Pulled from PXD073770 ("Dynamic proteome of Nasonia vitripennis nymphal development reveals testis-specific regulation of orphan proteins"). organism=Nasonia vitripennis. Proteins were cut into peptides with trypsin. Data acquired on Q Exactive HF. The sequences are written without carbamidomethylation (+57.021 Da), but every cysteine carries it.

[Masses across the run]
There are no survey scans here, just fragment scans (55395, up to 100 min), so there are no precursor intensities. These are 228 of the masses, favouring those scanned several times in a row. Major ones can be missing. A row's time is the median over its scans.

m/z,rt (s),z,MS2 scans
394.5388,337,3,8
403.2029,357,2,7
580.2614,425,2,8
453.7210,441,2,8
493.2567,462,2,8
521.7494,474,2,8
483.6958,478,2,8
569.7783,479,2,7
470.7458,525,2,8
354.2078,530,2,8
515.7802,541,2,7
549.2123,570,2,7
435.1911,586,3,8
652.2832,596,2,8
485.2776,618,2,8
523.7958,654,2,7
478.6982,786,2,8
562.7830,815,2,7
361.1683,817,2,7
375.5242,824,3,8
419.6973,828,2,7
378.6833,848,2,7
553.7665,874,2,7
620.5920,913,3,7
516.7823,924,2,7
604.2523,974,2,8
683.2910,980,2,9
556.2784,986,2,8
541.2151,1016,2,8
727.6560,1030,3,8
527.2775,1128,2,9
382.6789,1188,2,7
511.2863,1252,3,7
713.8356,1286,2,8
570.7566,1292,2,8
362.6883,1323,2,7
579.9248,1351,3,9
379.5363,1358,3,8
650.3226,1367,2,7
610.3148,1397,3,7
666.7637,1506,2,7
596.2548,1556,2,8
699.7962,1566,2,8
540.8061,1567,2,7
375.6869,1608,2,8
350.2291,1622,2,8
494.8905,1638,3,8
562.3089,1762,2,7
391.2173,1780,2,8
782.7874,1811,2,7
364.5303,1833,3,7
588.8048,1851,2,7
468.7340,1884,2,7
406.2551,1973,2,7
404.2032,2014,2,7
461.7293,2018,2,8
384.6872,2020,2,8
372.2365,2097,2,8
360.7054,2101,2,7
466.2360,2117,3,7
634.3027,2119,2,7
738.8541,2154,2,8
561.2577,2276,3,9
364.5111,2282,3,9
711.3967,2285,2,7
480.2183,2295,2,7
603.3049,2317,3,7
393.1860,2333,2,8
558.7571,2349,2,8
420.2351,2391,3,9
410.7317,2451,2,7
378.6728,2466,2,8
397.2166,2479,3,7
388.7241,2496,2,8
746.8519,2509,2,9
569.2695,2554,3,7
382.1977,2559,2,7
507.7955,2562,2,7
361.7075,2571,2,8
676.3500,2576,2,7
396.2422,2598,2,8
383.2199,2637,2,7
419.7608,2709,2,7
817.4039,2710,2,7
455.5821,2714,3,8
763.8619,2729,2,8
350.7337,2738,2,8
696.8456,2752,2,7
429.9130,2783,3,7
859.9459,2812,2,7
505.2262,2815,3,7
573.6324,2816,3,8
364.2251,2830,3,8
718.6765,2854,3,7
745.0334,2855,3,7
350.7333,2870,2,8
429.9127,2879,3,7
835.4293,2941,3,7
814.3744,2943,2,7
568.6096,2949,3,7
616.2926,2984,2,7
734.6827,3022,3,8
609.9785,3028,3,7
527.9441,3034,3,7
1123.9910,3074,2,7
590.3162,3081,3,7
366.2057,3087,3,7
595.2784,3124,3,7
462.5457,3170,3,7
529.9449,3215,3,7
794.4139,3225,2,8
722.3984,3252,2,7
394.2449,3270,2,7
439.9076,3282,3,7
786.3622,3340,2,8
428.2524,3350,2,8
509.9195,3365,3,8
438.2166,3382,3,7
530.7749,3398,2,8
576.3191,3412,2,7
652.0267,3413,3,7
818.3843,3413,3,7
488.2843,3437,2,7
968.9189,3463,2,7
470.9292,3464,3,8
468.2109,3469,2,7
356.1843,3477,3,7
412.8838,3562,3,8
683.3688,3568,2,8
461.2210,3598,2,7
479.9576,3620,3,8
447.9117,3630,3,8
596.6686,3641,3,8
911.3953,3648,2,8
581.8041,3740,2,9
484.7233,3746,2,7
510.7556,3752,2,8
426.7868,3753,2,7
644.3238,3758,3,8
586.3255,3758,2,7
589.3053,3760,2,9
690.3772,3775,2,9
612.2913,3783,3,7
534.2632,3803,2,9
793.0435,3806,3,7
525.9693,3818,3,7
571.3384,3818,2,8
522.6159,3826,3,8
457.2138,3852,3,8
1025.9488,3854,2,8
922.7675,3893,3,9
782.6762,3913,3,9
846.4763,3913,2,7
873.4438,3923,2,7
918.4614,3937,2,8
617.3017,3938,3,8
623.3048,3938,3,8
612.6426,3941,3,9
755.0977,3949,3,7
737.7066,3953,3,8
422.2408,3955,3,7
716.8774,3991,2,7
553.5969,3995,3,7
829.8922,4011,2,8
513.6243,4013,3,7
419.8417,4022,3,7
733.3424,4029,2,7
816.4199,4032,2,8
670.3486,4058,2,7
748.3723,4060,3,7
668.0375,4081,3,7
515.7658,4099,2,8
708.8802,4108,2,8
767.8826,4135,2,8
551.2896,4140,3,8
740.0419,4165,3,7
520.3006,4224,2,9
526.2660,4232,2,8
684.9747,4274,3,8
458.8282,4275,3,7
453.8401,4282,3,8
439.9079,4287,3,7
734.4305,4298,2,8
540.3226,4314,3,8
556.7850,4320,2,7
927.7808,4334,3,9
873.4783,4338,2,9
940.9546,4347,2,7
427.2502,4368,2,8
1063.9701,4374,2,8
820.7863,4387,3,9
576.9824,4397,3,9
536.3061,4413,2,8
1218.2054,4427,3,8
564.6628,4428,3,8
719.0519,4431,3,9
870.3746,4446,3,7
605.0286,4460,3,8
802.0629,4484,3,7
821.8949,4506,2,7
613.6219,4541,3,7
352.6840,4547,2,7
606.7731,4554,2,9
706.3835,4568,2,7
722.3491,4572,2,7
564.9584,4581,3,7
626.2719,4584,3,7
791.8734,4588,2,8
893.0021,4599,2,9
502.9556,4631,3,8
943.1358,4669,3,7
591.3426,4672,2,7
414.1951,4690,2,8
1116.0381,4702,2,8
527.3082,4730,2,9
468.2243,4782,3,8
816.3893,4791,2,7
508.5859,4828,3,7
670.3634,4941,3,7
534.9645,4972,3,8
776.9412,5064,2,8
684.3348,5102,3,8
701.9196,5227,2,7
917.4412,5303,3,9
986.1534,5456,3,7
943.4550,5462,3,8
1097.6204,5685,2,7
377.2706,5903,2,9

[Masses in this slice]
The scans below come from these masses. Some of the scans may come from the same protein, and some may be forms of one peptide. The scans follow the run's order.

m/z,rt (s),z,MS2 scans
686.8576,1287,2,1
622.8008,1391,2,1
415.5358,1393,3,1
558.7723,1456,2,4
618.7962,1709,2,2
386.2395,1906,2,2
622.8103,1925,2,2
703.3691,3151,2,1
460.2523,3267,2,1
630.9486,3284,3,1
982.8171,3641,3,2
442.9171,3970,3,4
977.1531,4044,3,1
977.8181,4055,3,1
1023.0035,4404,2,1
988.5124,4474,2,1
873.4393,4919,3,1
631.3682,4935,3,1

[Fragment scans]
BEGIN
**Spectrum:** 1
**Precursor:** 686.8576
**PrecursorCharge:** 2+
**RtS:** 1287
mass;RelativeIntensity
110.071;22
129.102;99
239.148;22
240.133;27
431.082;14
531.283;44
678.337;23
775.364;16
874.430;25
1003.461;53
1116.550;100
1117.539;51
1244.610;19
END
Proposed peptides:
1. KQIEVEDQEVR	0.99
Annotated peaks:
- 239.148: b2-18
- 240.133: b2-17
- 531.283: y4
- 678.337: p-17^2
- 775.364: y6
- 874.430: y7
- 1003.461: y8
- 1116.550: y9
- 1244.610: y10

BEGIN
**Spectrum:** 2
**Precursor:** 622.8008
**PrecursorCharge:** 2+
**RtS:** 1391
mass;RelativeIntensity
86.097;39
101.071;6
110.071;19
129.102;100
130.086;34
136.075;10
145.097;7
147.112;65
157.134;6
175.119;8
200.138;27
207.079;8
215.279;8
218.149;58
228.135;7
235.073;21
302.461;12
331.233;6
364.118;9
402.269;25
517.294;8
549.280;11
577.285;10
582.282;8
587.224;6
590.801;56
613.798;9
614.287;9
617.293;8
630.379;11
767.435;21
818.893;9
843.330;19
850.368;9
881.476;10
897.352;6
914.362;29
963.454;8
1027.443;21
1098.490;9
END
Proposed peptides:
1. M[Oxidation]SENHLDALAK	0.99
Annotated peaks:
- 86.097: imm(L/I)
- 110.071: imm(H)
- 129.102: y1-18
- 130.086: y1-17
- 147.112: y1
- 200.138: y2-18
- 207.079: a2
- 218.149: y2
- 235.073: b2
- 331.233: y3
- 364.118: b3
- 402.269: y4
- 517.294: y5
- 549.280: y10^2
- 590.801: p-64^2
- 613.798: p-18^2
- 614.287: p-17^2
- 630.379: y6
- 767.435: y7
- 843.330: b7
- 850.368: b8-64
- 881.476: y8
- 914.362: b8
- 963.454: b9-64
- 1027.443: b9
- 1098.490: b10

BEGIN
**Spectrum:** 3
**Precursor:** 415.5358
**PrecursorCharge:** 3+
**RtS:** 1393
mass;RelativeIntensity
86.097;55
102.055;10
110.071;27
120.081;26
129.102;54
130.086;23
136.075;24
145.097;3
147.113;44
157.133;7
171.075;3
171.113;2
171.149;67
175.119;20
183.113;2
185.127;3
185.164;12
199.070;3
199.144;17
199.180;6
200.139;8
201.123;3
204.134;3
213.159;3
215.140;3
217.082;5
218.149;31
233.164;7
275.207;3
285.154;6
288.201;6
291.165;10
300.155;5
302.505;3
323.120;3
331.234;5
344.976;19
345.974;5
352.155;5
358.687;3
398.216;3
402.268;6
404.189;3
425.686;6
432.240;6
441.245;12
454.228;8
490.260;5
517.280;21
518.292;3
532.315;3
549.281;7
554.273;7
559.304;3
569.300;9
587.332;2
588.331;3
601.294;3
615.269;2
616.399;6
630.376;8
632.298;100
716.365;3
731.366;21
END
Same neutral mass as scan 2, in a different charge state and at about the same time. Shared peaks include scan 2's y1, y2, y3, y4, y6 and y10^2.
Proposed peptides:
1. M[Oxidation]SENHLDALAK	0.99
Annotated peaks:
- 86.097: imm(L/I)
- 102.055: imm(E)
- 110.071: imm(H)
- 129.102: y1-18
- 130.086: y1-17
- 147.113: y1
- 171.075: b2-64
- 200.139: y2-18
- 201.123: y2-17
- 218.149: y2
- 300.155: int LDA
- 331.234: y3
- 402.268: y4
- 432.240: y8-18^2
- 441.245: y8^2
- 549.281: y10^2
- 630.376: y6

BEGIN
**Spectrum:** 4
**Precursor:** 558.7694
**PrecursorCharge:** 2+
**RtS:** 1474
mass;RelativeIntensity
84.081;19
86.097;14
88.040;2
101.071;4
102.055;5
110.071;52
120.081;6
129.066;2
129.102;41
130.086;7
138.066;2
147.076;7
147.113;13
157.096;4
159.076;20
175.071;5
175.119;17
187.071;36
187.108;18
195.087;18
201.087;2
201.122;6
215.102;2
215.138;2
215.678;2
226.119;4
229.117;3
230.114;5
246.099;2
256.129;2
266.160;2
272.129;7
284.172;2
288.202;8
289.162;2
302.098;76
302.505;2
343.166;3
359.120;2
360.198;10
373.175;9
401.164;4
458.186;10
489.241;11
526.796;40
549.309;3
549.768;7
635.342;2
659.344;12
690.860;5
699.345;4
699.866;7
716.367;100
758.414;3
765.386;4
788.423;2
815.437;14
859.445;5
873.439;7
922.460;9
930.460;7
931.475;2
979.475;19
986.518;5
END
Proposed peptides:
1. DADVGVAEANR	0.99
Annotated peaks:
- 88.040: a1
- 102.055: imm(E)
- 129.102: int VG-28
- 157.096: int VG
- 159.076: a2
- 175.119: y1
- 187.071: b2
- 187.108: int DV-28
- 201.087: int AE
- 215.102: int DV
- 272.129: y5-17^2
- 289.162: y2
- 302.098: b3
- 360.198: y3
- 401.164: b4
- 458.186: b5
- 489.241: y4
- 549.768: p-18^2
- 659.344: y6
- 699.345: y7-17
- 716.367: y7
- 815.437: y8
- 930.460: y9

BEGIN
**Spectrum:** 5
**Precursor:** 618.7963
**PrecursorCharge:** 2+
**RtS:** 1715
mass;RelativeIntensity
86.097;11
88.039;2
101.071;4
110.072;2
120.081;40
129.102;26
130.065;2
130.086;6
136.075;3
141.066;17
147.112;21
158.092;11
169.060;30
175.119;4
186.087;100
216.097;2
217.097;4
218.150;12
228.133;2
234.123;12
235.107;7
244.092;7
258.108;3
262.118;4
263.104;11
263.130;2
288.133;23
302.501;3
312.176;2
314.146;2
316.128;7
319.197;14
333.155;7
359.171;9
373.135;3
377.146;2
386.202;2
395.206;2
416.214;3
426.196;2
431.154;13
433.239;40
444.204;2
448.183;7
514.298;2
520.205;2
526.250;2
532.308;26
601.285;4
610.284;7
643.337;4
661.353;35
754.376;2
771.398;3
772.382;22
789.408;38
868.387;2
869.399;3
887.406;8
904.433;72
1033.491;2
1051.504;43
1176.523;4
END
Proposed peptides:
1. ANFDQEVNTAK	0.99
Annotated peaks:
- 88.039: imm(D)
- 101.071: imm(Q)
- 120.081: imm(F)
- 129.102: y1-18
- 130.086: y1-17
- 147.112: y1
- 158.092: a2
- 169.060: b2-17
- 186.087: b2
- 216.097: int NT
- 218.150: y2
- 234.123: int NF-28
- 235.107: int FD-28
- 244.092: int DQ
- 258.108: int QE
- 262.118: int NF
- 263.104: int FD
- 316.128: b3-17
- 319.197: y3
- 333.155: b3
- 373.135: int DQE
- 377.146: int NFD
- 386.202: y7-18^2
- 395.206: y7^2
- 416.214: y4-17
- 431.154: b4-17
- 433.239: y4
- 444.204: y8-17^2
- 448.183: b4
- 514.298: y5-18
- 520.205: int FDQE
- 526.250: y9^2
- 532.308: y5
- 610.284: p-17^2
- 643.337: y6-18
- 661.353: y6
- 771.398: y7-18
- 772.382: y7-17
- 789.408: y7
- 887.406: y8-17
- 904.433: y8
- 1033.491: y9-18
- 1051.504: y9

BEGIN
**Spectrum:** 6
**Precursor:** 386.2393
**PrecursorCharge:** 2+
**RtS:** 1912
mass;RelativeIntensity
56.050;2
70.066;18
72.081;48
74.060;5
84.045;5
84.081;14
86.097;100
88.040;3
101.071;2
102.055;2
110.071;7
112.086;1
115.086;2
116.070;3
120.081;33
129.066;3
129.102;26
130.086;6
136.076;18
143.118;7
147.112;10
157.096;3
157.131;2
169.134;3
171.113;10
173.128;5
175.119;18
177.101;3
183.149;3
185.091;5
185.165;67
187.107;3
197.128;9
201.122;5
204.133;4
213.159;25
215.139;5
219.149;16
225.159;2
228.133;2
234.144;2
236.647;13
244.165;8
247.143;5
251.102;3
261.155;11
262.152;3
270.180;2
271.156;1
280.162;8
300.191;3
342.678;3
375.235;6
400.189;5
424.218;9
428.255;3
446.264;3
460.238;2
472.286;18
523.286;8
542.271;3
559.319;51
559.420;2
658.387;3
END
Proposed peptides:
1. LVSPISR	0.99
Annotated peaks:
- 70.066: imm(P)
- 72.081: imm(V)
- 86.097: imm(L/I)
- 112.086: imm(R-17)
- 157.096: int SP-28
- 173.128: int IS-28
- 175.119: y1
- 185.091: int SP
- 185.165: a2
- 187.107: int VS
- 201.122: int IS
- 213.159: b2
- 228.133: y4-17^2
- 236.647: y4^2
- 262.152: y2
- 271.156: y5-18^2
- 280.162: y5^2
- 300.191: b3
- 375.235: y3
- 472.286: y4
- 559.319: y5
- 658.387: y6

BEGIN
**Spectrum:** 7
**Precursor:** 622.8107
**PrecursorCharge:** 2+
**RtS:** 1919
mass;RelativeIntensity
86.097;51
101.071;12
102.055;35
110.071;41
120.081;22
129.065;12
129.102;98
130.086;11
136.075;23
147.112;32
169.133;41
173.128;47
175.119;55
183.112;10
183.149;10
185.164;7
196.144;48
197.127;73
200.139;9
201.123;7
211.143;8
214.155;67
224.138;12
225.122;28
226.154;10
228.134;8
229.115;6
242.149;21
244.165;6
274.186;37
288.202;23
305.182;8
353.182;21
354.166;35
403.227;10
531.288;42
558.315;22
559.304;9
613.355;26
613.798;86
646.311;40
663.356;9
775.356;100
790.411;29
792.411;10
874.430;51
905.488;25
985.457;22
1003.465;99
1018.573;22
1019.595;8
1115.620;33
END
Relative to scan 1, the neutral mass is about 128.09 Da lighter. The peaks in common include scan 1's y4, y6, y7 and y8.
Proposed peptides:
1. QIEVEDQEVR	0.99
Annotated peaks:
- 86.097: imm(L/I)
- 101.071: a1
- 102.055: imm(E)
- 175.119: y1
- 214.155: a2
- 224.138: b2-18
- 225.122: b2-17
- 242.149: b2
- 274.186: y2
- 353.182: b3-18
- 354.166: b3-17
- 403.227: y3
- 531.288: y4
- 613.798: p-18^2
- 646.311: y5
- 775.356: y6
- 874.430: y7
- 985.457: y8-18
- 1003.465: y8

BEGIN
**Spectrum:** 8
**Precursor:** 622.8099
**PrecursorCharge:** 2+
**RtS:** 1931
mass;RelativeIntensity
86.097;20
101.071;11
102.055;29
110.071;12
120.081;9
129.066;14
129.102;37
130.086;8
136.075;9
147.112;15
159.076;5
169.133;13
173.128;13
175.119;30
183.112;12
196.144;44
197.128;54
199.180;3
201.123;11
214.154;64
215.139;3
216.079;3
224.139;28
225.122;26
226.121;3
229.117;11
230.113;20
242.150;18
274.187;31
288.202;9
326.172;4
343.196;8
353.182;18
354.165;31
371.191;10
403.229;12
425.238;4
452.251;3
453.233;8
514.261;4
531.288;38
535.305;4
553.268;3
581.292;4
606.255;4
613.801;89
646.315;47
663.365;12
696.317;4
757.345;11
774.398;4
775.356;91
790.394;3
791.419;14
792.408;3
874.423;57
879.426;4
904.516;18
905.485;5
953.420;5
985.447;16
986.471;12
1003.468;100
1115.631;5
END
The same precursor as scan 7 and at about the same time. Shared peaks include that scan's y1, y2, y3, y4, y5, y6, y7 and y8.
Proposed peptides:
1. QIEVEDQEVR	0.99
Annotated peaks:
- 86.097: imm(L/I)
- 101.071: a1
- 102.055: imm(E)
- 175.119: y1
- 201.123: int EV-28
- 214.154: a2
- 224.139: b2-18
- 225.122: b2-17
- 229.117: int EV
- 242.150: b2
- 274.187: y2
- 343.196: a3
- 353.182: b3-18
- 354.165: b3-17
- 371.191: b3
- 403.229: y3
- 452.251: b4-18
- 453.233: b4-17
- 514.261: y4-17
- 531.288: y4
- 581.292: b5-18
- 613.801: p-18^2
- 646.315: y5
- 696.317: b6-18
- 757.345: y6-18
- 775.356: y6
- 874.423: y7
- 953.420: b8-18
- 1003.468: y8

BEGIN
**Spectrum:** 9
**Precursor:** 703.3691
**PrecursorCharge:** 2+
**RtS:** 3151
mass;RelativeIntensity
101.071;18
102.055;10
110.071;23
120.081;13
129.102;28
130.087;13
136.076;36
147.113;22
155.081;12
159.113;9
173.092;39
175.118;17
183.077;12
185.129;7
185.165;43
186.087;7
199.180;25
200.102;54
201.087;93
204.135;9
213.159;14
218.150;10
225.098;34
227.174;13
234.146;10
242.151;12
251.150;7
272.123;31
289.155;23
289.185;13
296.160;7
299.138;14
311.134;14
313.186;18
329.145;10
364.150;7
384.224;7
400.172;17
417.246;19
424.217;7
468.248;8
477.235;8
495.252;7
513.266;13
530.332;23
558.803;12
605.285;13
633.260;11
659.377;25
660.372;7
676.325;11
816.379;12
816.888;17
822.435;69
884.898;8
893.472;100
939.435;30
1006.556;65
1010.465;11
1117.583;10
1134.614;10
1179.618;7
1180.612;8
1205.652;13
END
Proposed peptides:
1. AEAQLAYELQAAK	0.99
Annotated peaks:
- 101.071: imm(Q)
- 102.055: imm(E)
- 129.102: y1-18
- 130.087: y1-17
- 136.076: imm(Y)
- 147.113: y1
- 173.092: a2
- 183.077: b2-18
- 185.129: int LA
- 200.102: int AQ
- 201.087: b2
- 218.150: y2
- 242.151: int QL
- 272.123: b3
- 289.185: y3
- 311.134: int EAQ-18
- 313.186: int AQL
- 329.145: int EAQ
- 364.150: int AYE
- 384.224: int AQLA
- 417.246: y4
- 477.235: int LAYE
- 495.252: b5-18
- 513.266: b5
- 530.332: y5
- 558.803: y10-18^2
- 659.377: y6
- 822.435: y7
- 893.472: y8
- 1006.556: y9
- 1117.583: y10-17
- 1134.614: y10
- 1205.652: y11

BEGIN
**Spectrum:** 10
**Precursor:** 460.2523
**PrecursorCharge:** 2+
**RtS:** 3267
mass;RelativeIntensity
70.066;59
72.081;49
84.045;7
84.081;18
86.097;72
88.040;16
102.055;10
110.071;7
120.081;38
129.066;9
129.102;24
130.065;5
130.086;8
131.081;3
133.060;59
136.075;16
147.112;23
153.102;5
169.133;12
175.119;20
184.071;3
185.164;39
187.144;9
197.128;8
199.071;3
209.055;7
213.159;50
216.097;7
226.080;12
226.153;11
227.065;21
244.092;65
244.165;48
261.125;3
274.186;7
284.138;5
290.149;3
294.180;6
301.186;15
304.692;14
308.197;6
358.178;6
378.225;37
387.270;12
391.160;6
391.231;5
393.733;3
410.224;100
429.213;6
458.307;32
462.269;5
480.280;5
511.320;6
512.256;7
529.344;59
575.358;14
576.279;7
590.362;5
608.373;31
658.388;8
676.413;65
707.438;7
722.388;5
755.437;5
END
Proposed peptides:
1. DQFAALVR	0.99
Annotated peaks:
- 72.081: imm(V)
- 84.045: imm(Q-17)
- 86.097: imm(L/I)
- 88.040: a1
- 120.081: imm(F)
- 175.119: y1
- 216.097: a2
- 226.080: b2-18
- 227.065: b2-17
- 244.092: b2
- 274.186: y2
- 290.149: int FAA
- 387.270: y3
- 391.160: b3
- 458.307: y4
- 529.344: y5
- 676.413: y6

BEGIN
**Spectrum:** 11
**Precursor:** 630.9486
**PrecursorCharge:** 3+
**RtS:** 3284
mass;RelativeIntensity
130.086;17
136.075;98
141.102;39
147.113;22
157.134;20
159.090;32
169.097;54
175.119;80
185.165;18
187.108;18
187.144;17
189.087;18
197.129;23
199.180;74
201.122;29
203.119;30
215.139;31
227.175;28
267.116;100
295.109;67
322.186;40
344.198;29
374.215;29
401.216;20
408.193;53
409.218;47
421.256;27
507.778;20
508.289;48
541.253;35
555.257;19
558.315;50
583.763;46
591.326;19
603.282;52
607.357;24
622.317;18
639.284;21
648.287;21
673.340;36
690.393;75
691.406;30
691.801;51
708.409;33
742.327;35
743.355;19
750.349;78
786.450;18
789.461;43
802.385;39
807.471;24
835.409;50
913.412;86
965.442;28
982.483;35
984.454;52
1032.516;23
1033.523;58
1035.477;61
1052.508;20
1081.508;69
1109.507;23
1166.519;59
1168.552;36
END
Proposed peptides:
1. M[Oxidation]FLTSEGGSYEDHVFR	0.99
Annotated peaks:
- 136.075: imm(Y)
- 175.119: y1
- 267.116: a2
- 295.109: b2
- 322.186: y2
- 344.198: b3-64
- 408.193: b3
- 421.256: y3
- 555.257: y9^2
- 558.315: y4
- 583.763: y10^2
- 639.284: y11-18^2
- 648.287: y11^2
- 673.340: y5
- 691.801: y12^2
- 742.327: y13^2
- 802.385: y6
- 965.442: y7
- 1109.507: y9
- 1166.519: y10

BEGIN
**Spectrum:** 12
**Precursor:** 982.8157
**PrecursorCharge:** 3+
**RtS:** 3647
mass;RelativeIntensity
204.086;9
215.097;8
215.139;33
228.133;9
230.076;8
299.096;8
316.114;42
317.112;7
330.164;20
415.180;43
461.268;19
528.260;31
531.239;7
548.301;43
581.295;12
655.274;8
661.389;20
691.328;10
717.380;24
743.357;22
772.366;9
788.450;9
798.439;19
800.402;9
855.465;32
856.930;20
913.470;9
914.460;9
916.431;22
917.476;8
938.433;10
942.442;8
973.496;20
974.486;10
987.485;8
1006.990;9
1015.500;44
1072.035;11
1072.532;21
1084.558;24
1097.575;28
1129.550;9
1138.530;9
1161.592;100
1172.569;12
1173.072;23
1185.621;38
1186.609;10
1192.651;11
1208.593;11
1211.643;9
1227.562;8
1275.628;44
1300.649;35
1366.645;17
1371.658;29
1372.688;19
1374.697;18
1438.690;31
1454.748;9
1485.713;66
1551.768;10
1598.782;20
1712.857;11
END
Proposed peptides:
1. TLDNSASNLGM[Oxidation]LNINADTTQGHISSNLK selected as M+1	0.50
2. TLDNSASN[Deamidated]LGM[Oxidation]LNINADTTQGHISSNLK	0.45
Annotated peaks for the first candidate:
- 215.139: b2
- 228.133: int NL
- 230.076: int DN
- 330.164: b3
- 461.268: y4
- 531.239: b5
- 548.301: y5
- 661.389: y6
- 743.357: y14^2
- 798.439: y7
- 855.465: y8
- 856.930: y16^2
- 913.470: y17^2
- 916.431: b9
- 1006.990: y19-17^2
- 1015.500: y19^2
- 1072.035: y20^2
- 1072.532: y20^2+i
- 1084.558: y10
- 1172.569: y22^2
- 1173.072: y22^2+i
- 1185.621: y11
- 1300.649: y12
- 1485.713: y14
- 1598.782: y15
- 1712.857: y16

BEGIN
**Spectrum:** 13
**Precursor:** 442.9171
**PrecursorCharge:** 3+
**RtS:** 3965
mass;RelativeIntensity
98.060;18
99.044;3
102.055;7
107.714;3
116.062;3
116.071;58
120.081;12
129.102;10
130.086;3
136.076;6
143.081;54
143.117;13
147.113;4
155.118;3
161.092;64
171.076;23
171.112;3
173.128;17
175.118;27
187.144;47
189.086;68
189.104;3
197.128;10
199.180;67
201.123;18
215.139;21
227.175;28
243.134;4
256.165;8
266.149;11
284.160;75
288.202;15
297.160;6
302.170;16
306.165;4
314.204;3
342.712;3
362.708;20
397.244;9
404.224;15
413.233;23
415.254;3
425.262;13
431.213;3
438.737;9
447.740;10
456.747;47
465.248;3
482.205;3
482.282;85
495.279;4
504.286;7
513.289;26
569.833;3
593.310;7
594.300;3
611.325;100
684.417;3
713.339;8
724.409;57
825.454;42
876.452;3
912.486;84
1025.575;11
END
Proposed peptides:
1. STILSTLEGHLR	0.99
Annotated peaks:
- 102.055: imm(E)
- 161.092: a2
- 171.076: b2-18
- 173.128: int LS-28
- 175.118: y1
- 187.144: int TI-28
- 189.086: b2
- 197.128: int TI-18
- 199.180: int IL-28
- 201.123: int LS
- 215.139: int TI
- 227.175: int IL
- 243.134: int LE
- 284.160: b3-18
- 288.202: y2
- 297.160: y5-18^2
- 302.170: b3
- 306.165: y5^2
- 314.204: int ILS
- 362.708: y6^2
- 397.244: b4-18
- 404.224: y7-18^2
- 413.233: y7^2
- 415.254: b4
- 425.262: y3
- 431.213: int STLE
- 447.740: y8-18^2
- 456.747: y8^2
- 482.282: y4
- 504.286: y9-18^2
- 513.289: y9^2
- 569.833: y10^2
- 593.310: y5-18
- 594.300: y5-17
- 611.325: y5
- 724.409: y6
- 825.454: y7
- 912.486: y8
- 1025.575: y9

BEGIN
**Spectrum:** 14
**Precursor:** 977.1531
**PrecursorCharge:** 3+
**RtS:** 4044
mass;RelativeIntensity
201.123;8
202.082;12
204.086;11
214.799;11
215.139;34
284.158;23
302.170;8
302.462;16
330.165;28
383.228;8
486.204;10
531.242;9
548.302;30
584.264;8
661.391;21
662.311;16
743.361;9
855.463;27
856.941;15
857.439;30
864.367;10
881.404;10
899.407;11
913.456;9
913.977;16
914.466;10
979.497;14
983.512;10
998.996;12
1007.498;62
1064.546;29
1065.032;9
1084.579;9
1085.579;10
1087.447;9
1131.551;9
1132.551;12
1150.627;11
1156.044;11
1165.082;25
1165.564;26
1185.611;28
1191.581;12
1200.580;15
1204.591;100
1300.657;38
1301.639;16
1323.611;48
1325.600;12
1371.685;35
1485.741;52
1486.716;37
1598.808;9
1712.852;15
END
Proposed peptides:
1. TLDNSASNLGMLNINADTTQGHISSNLK	0.99
Annotated peaks:
- 201.123: int IS
- 202.082: int NS
- 215.139: b2
- 302.170: a3
- 330.165: b3
- 531.242: b5
- 548.302: y5
- 584.264: b6-18
- 661.391: y6
- 743.361: y14^2
- 855.463: y8
- 856.941: y16^2
- 857.439: y16^2+i
- 899.407: b9-17
- 913.456: y17^2
- 983.512: y9
- 998.996: y19-17^2
- 1007.498: y19^2
- 1084.579: y10
- 1085.579: y10+i
- 1185.611: y11
- 1191.581: b23^2
- 1200.580: b12-17
- 1300.657: y12
- 1371.685: y13
- 1485.741: y14
- 1598.808: y15
- 1712.852: y16

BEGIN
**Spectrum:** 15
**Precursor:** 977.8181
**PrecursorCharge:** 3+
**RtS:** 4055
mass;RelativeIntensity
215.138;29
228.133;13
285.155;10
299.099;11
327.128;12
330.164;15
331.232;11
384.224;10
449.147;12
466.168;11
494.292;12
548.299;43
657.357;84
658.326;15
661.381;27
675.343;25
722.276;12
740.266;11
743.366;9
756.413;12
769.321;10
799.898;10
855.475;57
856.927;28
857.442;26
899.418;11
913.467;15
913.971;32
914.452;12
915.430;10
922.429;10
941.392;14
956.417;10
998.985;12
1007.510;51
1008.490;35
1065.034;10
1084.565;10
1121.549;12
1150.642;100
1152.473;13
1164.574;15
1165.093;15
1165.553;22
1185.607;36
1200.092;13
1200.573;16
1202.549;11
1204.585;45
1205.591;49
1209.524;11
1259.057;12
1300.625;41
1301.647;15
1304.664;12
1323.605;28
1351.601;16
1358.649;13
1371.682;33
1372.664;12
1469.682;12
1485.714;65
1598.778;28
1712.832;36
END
Proposed peptides:
1. TLDNSASNLGMLNINADTTQGHISSNLK selected as M+2	0.95
Annotated peaks:
- 215.138: b2
- 228.133: int NL
- 285.155: int NLG
- 330.164: b3
- 548.299: y5
- 661.381: y6
- 743.366: y14^2
- 799.898: y15^2
- 855.475: y8
- 856.927: y16^2
- 899.418: b9-17
- 913.467: y17^2
- 913.971: y17^2+i
- 956.417: b10-17
- 998.985: y19-17^2
- 1007.510: y19^2
- 1084.565: y10
- 1164.574: y22^2
- 1185.607: y11
- 1200.092: y23^2
- 1200.573: b12-17
- 1300.625: y12
- 1371.682: y13
- 1485.714: y14
- 1598.778: y15
- 1712.832: y16

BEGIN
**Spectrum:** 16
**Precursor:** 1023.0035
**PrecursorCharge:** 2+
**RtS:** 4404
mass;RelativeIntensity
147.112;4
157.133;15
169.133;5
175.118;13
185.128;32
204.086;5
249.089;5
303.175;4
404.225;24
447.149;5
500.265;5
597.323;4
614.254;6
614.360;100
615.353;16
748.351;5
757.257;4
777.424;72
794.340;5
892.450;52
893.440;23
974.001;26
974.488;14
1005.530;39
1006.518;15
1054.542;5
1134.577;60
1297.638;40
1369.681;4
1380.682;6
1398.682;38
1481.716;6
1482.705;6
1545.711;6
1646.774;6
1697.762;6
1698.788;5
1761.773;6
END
Proposed peptides:
1. ALVDTM[Oxidation]TYEIDYPITQR	0.99
Annotated peaks:
- 157.133: a2
- 175.118: y1
- 185.128: b2
- 249.089: int TM[Oxidation]
- 303.175: y2
- 404.225: y3
- 500.265: b5
- 614.360: y5
- 748.351: b7
- 777.424: y6
- 892.450: y7
- 1005.530: y8
- 1134.577: y9
- 1297.638: y10
- 1380.682: y11-18
- 1398.682: y11
- 1481.716: y12-64
- 1545.711: y12
- 1646.774: y13
- 1761.773: y14

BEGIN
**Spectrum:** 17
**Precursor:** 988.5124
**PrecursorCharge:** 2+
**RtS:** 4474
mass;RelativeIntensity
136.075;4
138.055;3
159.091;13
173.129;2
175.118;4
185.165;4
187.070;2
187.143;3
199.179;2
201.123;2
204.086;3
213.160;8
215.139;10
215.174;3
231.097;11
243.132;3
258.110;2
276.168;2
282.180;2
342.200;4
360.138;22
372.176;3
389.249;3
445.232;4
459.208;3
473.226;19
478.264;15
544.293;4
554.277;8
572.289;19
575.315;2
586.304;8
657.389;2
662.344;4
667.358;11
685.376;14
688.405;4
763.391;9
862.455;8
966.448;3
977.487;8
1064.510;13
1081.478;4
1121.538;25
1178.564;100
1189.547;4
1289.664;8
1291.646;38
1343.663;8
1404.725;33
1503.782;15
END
Proposed peptides:
1. TEEIVLLGGSDVTSGEITR	0.99
Annotated peaks:
- 173.129: int VT-28
- 175.118: y1
- 185.165: int IV-28
- 187.070: int GE
- 187.143: int IT-28
- 201.123: int VT
- 213.160: int IV
- 215.139: int IT
- 231.097: b2
- 243.132: int EI
- 276.168: y2
- 342.200: int EIV
- 360.138: b3
- 372.176: int EEI
- 389.249: y3
- 445.232: a4
- 473.226: b4
- 544.293: a5
- 554.277: b5-18
- 572.289: b5
- 575.315: y5
- 662.344: y6
- 667.358: b6-18
- 685.376: b6
- 763.391: y7
- 862.455: y8
- 977.487: y9
- 1064.510: y10
- 1121.538: y11
- 1178.564: y12
- 1291.646: y13
- 1404.725: y14
- 1503.782: y15

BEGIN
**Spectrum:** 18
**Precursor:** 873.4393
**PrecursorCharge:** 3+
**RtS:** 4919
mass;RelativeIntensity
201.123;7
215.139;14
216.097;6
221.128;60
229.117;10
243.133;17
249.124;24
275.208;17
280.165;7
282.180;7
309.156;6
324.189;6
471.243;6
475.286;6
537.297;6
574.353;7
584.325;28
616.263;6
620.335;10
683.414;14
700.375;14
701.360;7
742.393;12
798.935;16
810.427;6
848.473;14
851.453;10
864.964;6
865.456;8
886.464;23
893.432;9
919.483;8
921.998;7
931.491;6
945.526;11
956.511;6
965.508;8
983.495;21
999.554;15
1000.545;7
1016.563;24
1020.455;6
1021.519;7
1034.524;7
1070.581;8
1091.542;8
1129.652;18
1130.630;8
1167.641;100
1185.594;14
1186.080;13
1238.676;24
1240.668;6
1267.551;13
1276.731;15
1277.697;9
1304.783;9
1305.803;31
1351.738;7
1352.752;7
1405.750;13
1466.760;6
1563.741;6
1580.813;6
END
Proposed peptides:
1. TFSTNTEGSLNDLAPALSVYFDKK	0.99
Annotated peaks:
- 201.123: int SL
- 216.097: int TN
- 221.128: a2
- 229.117: int DL
- 249.124: b2
- 275.208: y2
- 282.180: int LAP
- 537.297: y4
- 584.325: y10^2
- 700.375: y5
- 886.464: y7
- 919.483: y17^2
- 999.554: y8
- 1020.455: b10-18
- 1034.524: y19^2
- 1070.581: y9
- 1091.542: y20^2
- 1167.641: y10
- 1185.594: y22^2
- 1238.676: y11
- 1267.551: b12
- 1351.738: y12
- 1352.752: y12+i
- 1580.813: y14

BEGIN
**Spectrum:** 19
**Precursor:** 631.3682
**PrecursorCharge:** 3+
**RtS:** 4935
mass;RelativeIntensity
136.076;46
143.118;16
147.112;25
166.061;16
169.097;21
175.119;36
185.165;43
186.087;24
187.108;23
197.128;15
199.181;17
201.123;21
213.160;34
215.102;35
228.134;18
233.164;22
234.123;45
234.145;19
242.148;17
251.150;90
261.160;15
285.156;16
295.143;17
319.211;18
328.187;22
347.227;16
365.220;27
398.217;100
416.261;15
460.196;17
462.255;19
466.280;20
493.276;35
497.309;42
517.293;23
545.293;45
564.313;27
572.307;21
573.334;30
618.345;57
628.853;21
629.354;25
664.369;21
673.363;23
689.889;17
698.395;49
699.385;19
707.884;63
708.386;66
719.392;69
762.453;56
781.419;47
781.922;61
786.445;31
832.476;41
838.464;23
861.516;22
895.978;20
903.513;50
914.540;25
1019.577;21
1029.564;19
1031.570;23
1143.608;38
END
Proposed peptides:
1. LVGQVPPAVQALTGVDLSK	0.99
Annotated peaks:
- 147.112: y1
- 185.165: a2
- 213.160: b2
- 234.145: y2
- 285.156: int VGQ
- 347.227: y3
- 365.220: int VPPA
- 462.255: y4
- 493.276: int PPAVQ
- 497.309: b5
- 564.313: int PPAVQA
- 618.345: y6
- 689.889: y14-17^2
- 698.395: y14^2
- 719.392: y7
- 762.453: b8
- 832.476: y8
- 861.516: b9
- 903.513: y9
- 1031.570: y10
Apparently also in the isolation window: VDIFSAINDKLQEQLR, charge 3, m/z 630.34; its peaks: y1 175.119, b2 215.102, b3 328.187, y3 416.261, y5 673.363, y6 786.445, y7 914.540, y8 1029.564, y9 1143.608

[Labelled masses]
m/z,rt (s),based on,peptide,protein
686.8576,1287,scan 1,KQIEVEDQEVR,Band 7 domain-containing protein (A0A7M7H8W5)
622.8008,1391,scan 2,M[Oxidation]SENHLDALAK,Vitellogenin domain-containing protein (A0A7M7G6M5)
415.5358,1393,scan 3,M[Oxidation]SENHLDALAK,Vitellogenin domain-containing protein (A0A7M7G6M5)
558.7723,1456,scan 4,DADVGVAEANR,Band 7 domain-containing protein (A0A7M7H8W5)
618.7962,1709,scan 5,ANFDQEVNTAK,Band 7 domain-containing protein (A0A7M7H8W5)
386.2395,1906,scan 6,LVSPISR,Vitellogenin domain-containing protein (A0A7M7G6M5)
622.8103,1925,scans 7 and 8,QIEVEDQEVR,Band 7 domain-containing protein (A0A7M7H8W5)
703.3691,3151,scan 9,AEAQLAYELQAAK,Band 7 domain-containing protein (A0A7M7H8W5)
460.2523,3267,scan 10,DQFAALVR,Band 7 domain-containing protein (A0A7M7H8W5)
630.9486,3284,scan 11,M[Oxidation]FLTSEGGSYEDHVFR,Vitellogenin domain-containing protein (A0A7M7G6M5)
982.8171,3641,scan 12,TLDNSASNLGM[Oxidation]LNINADTTQGHISSNLK selected as M+1 (uncertain),Vitellogenin domain-containing protein (A0A7M7G6M5)
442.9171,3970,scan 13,STILSTLEGHLR,Band 7 domain-containing protein (A0A7M7H8W5)
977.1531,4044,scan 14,TLDNSASNLGMLNINADTTQGHISSNLK,Vitellogenin domain-containing protein (A0A7M7G6M5)
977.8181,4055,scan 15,TLDNSASNLGMLNINADTTQGHISSNLK selected as M+2,Vitellogenin domain-containing protein (A0A7M7G6M5)
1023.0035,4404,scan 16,ALVDTM[Oxidation]TYEIDYPITQR,Vitellogenin domain-containing protein (A0A7M7G6M5)
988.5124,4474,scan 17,TEEIVLLGGSDVTSGEITR,Band 7 domain-containing protein (A0A7M7H8W5)
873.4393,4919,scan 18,TFSTNTEGSLNDLAPALSVYFDKK,Vitellogenin domain-containing protein (A0A7M7G6M5)
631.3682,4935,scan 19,LVGQVPPAVQALTGVDLSK,Band 7 domain-containing protein (A0A7M7H8W5)

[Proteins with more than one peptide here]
- Scans 1, 4, 5, 7, 8, 9, 10, 13, 17 and 19: 9 peptides of Band 7 domain-containing protein (A0A7M7H8W5). These scans cover residues 101-112, 128-135, 178-188, 224-247, 266-276 and 378-415 of its 424 residues.
- Scans 2, 3, 6, 11, 12, 14, 15, 16 and 18: 6 peptides of Vitellogenin domain-containing protein (A0A7M7G6M5). These scans cover residues 1064-1091, 1162-1172, 1249-1272, 1370-1393 and 1401-1416 of its 1448 residues.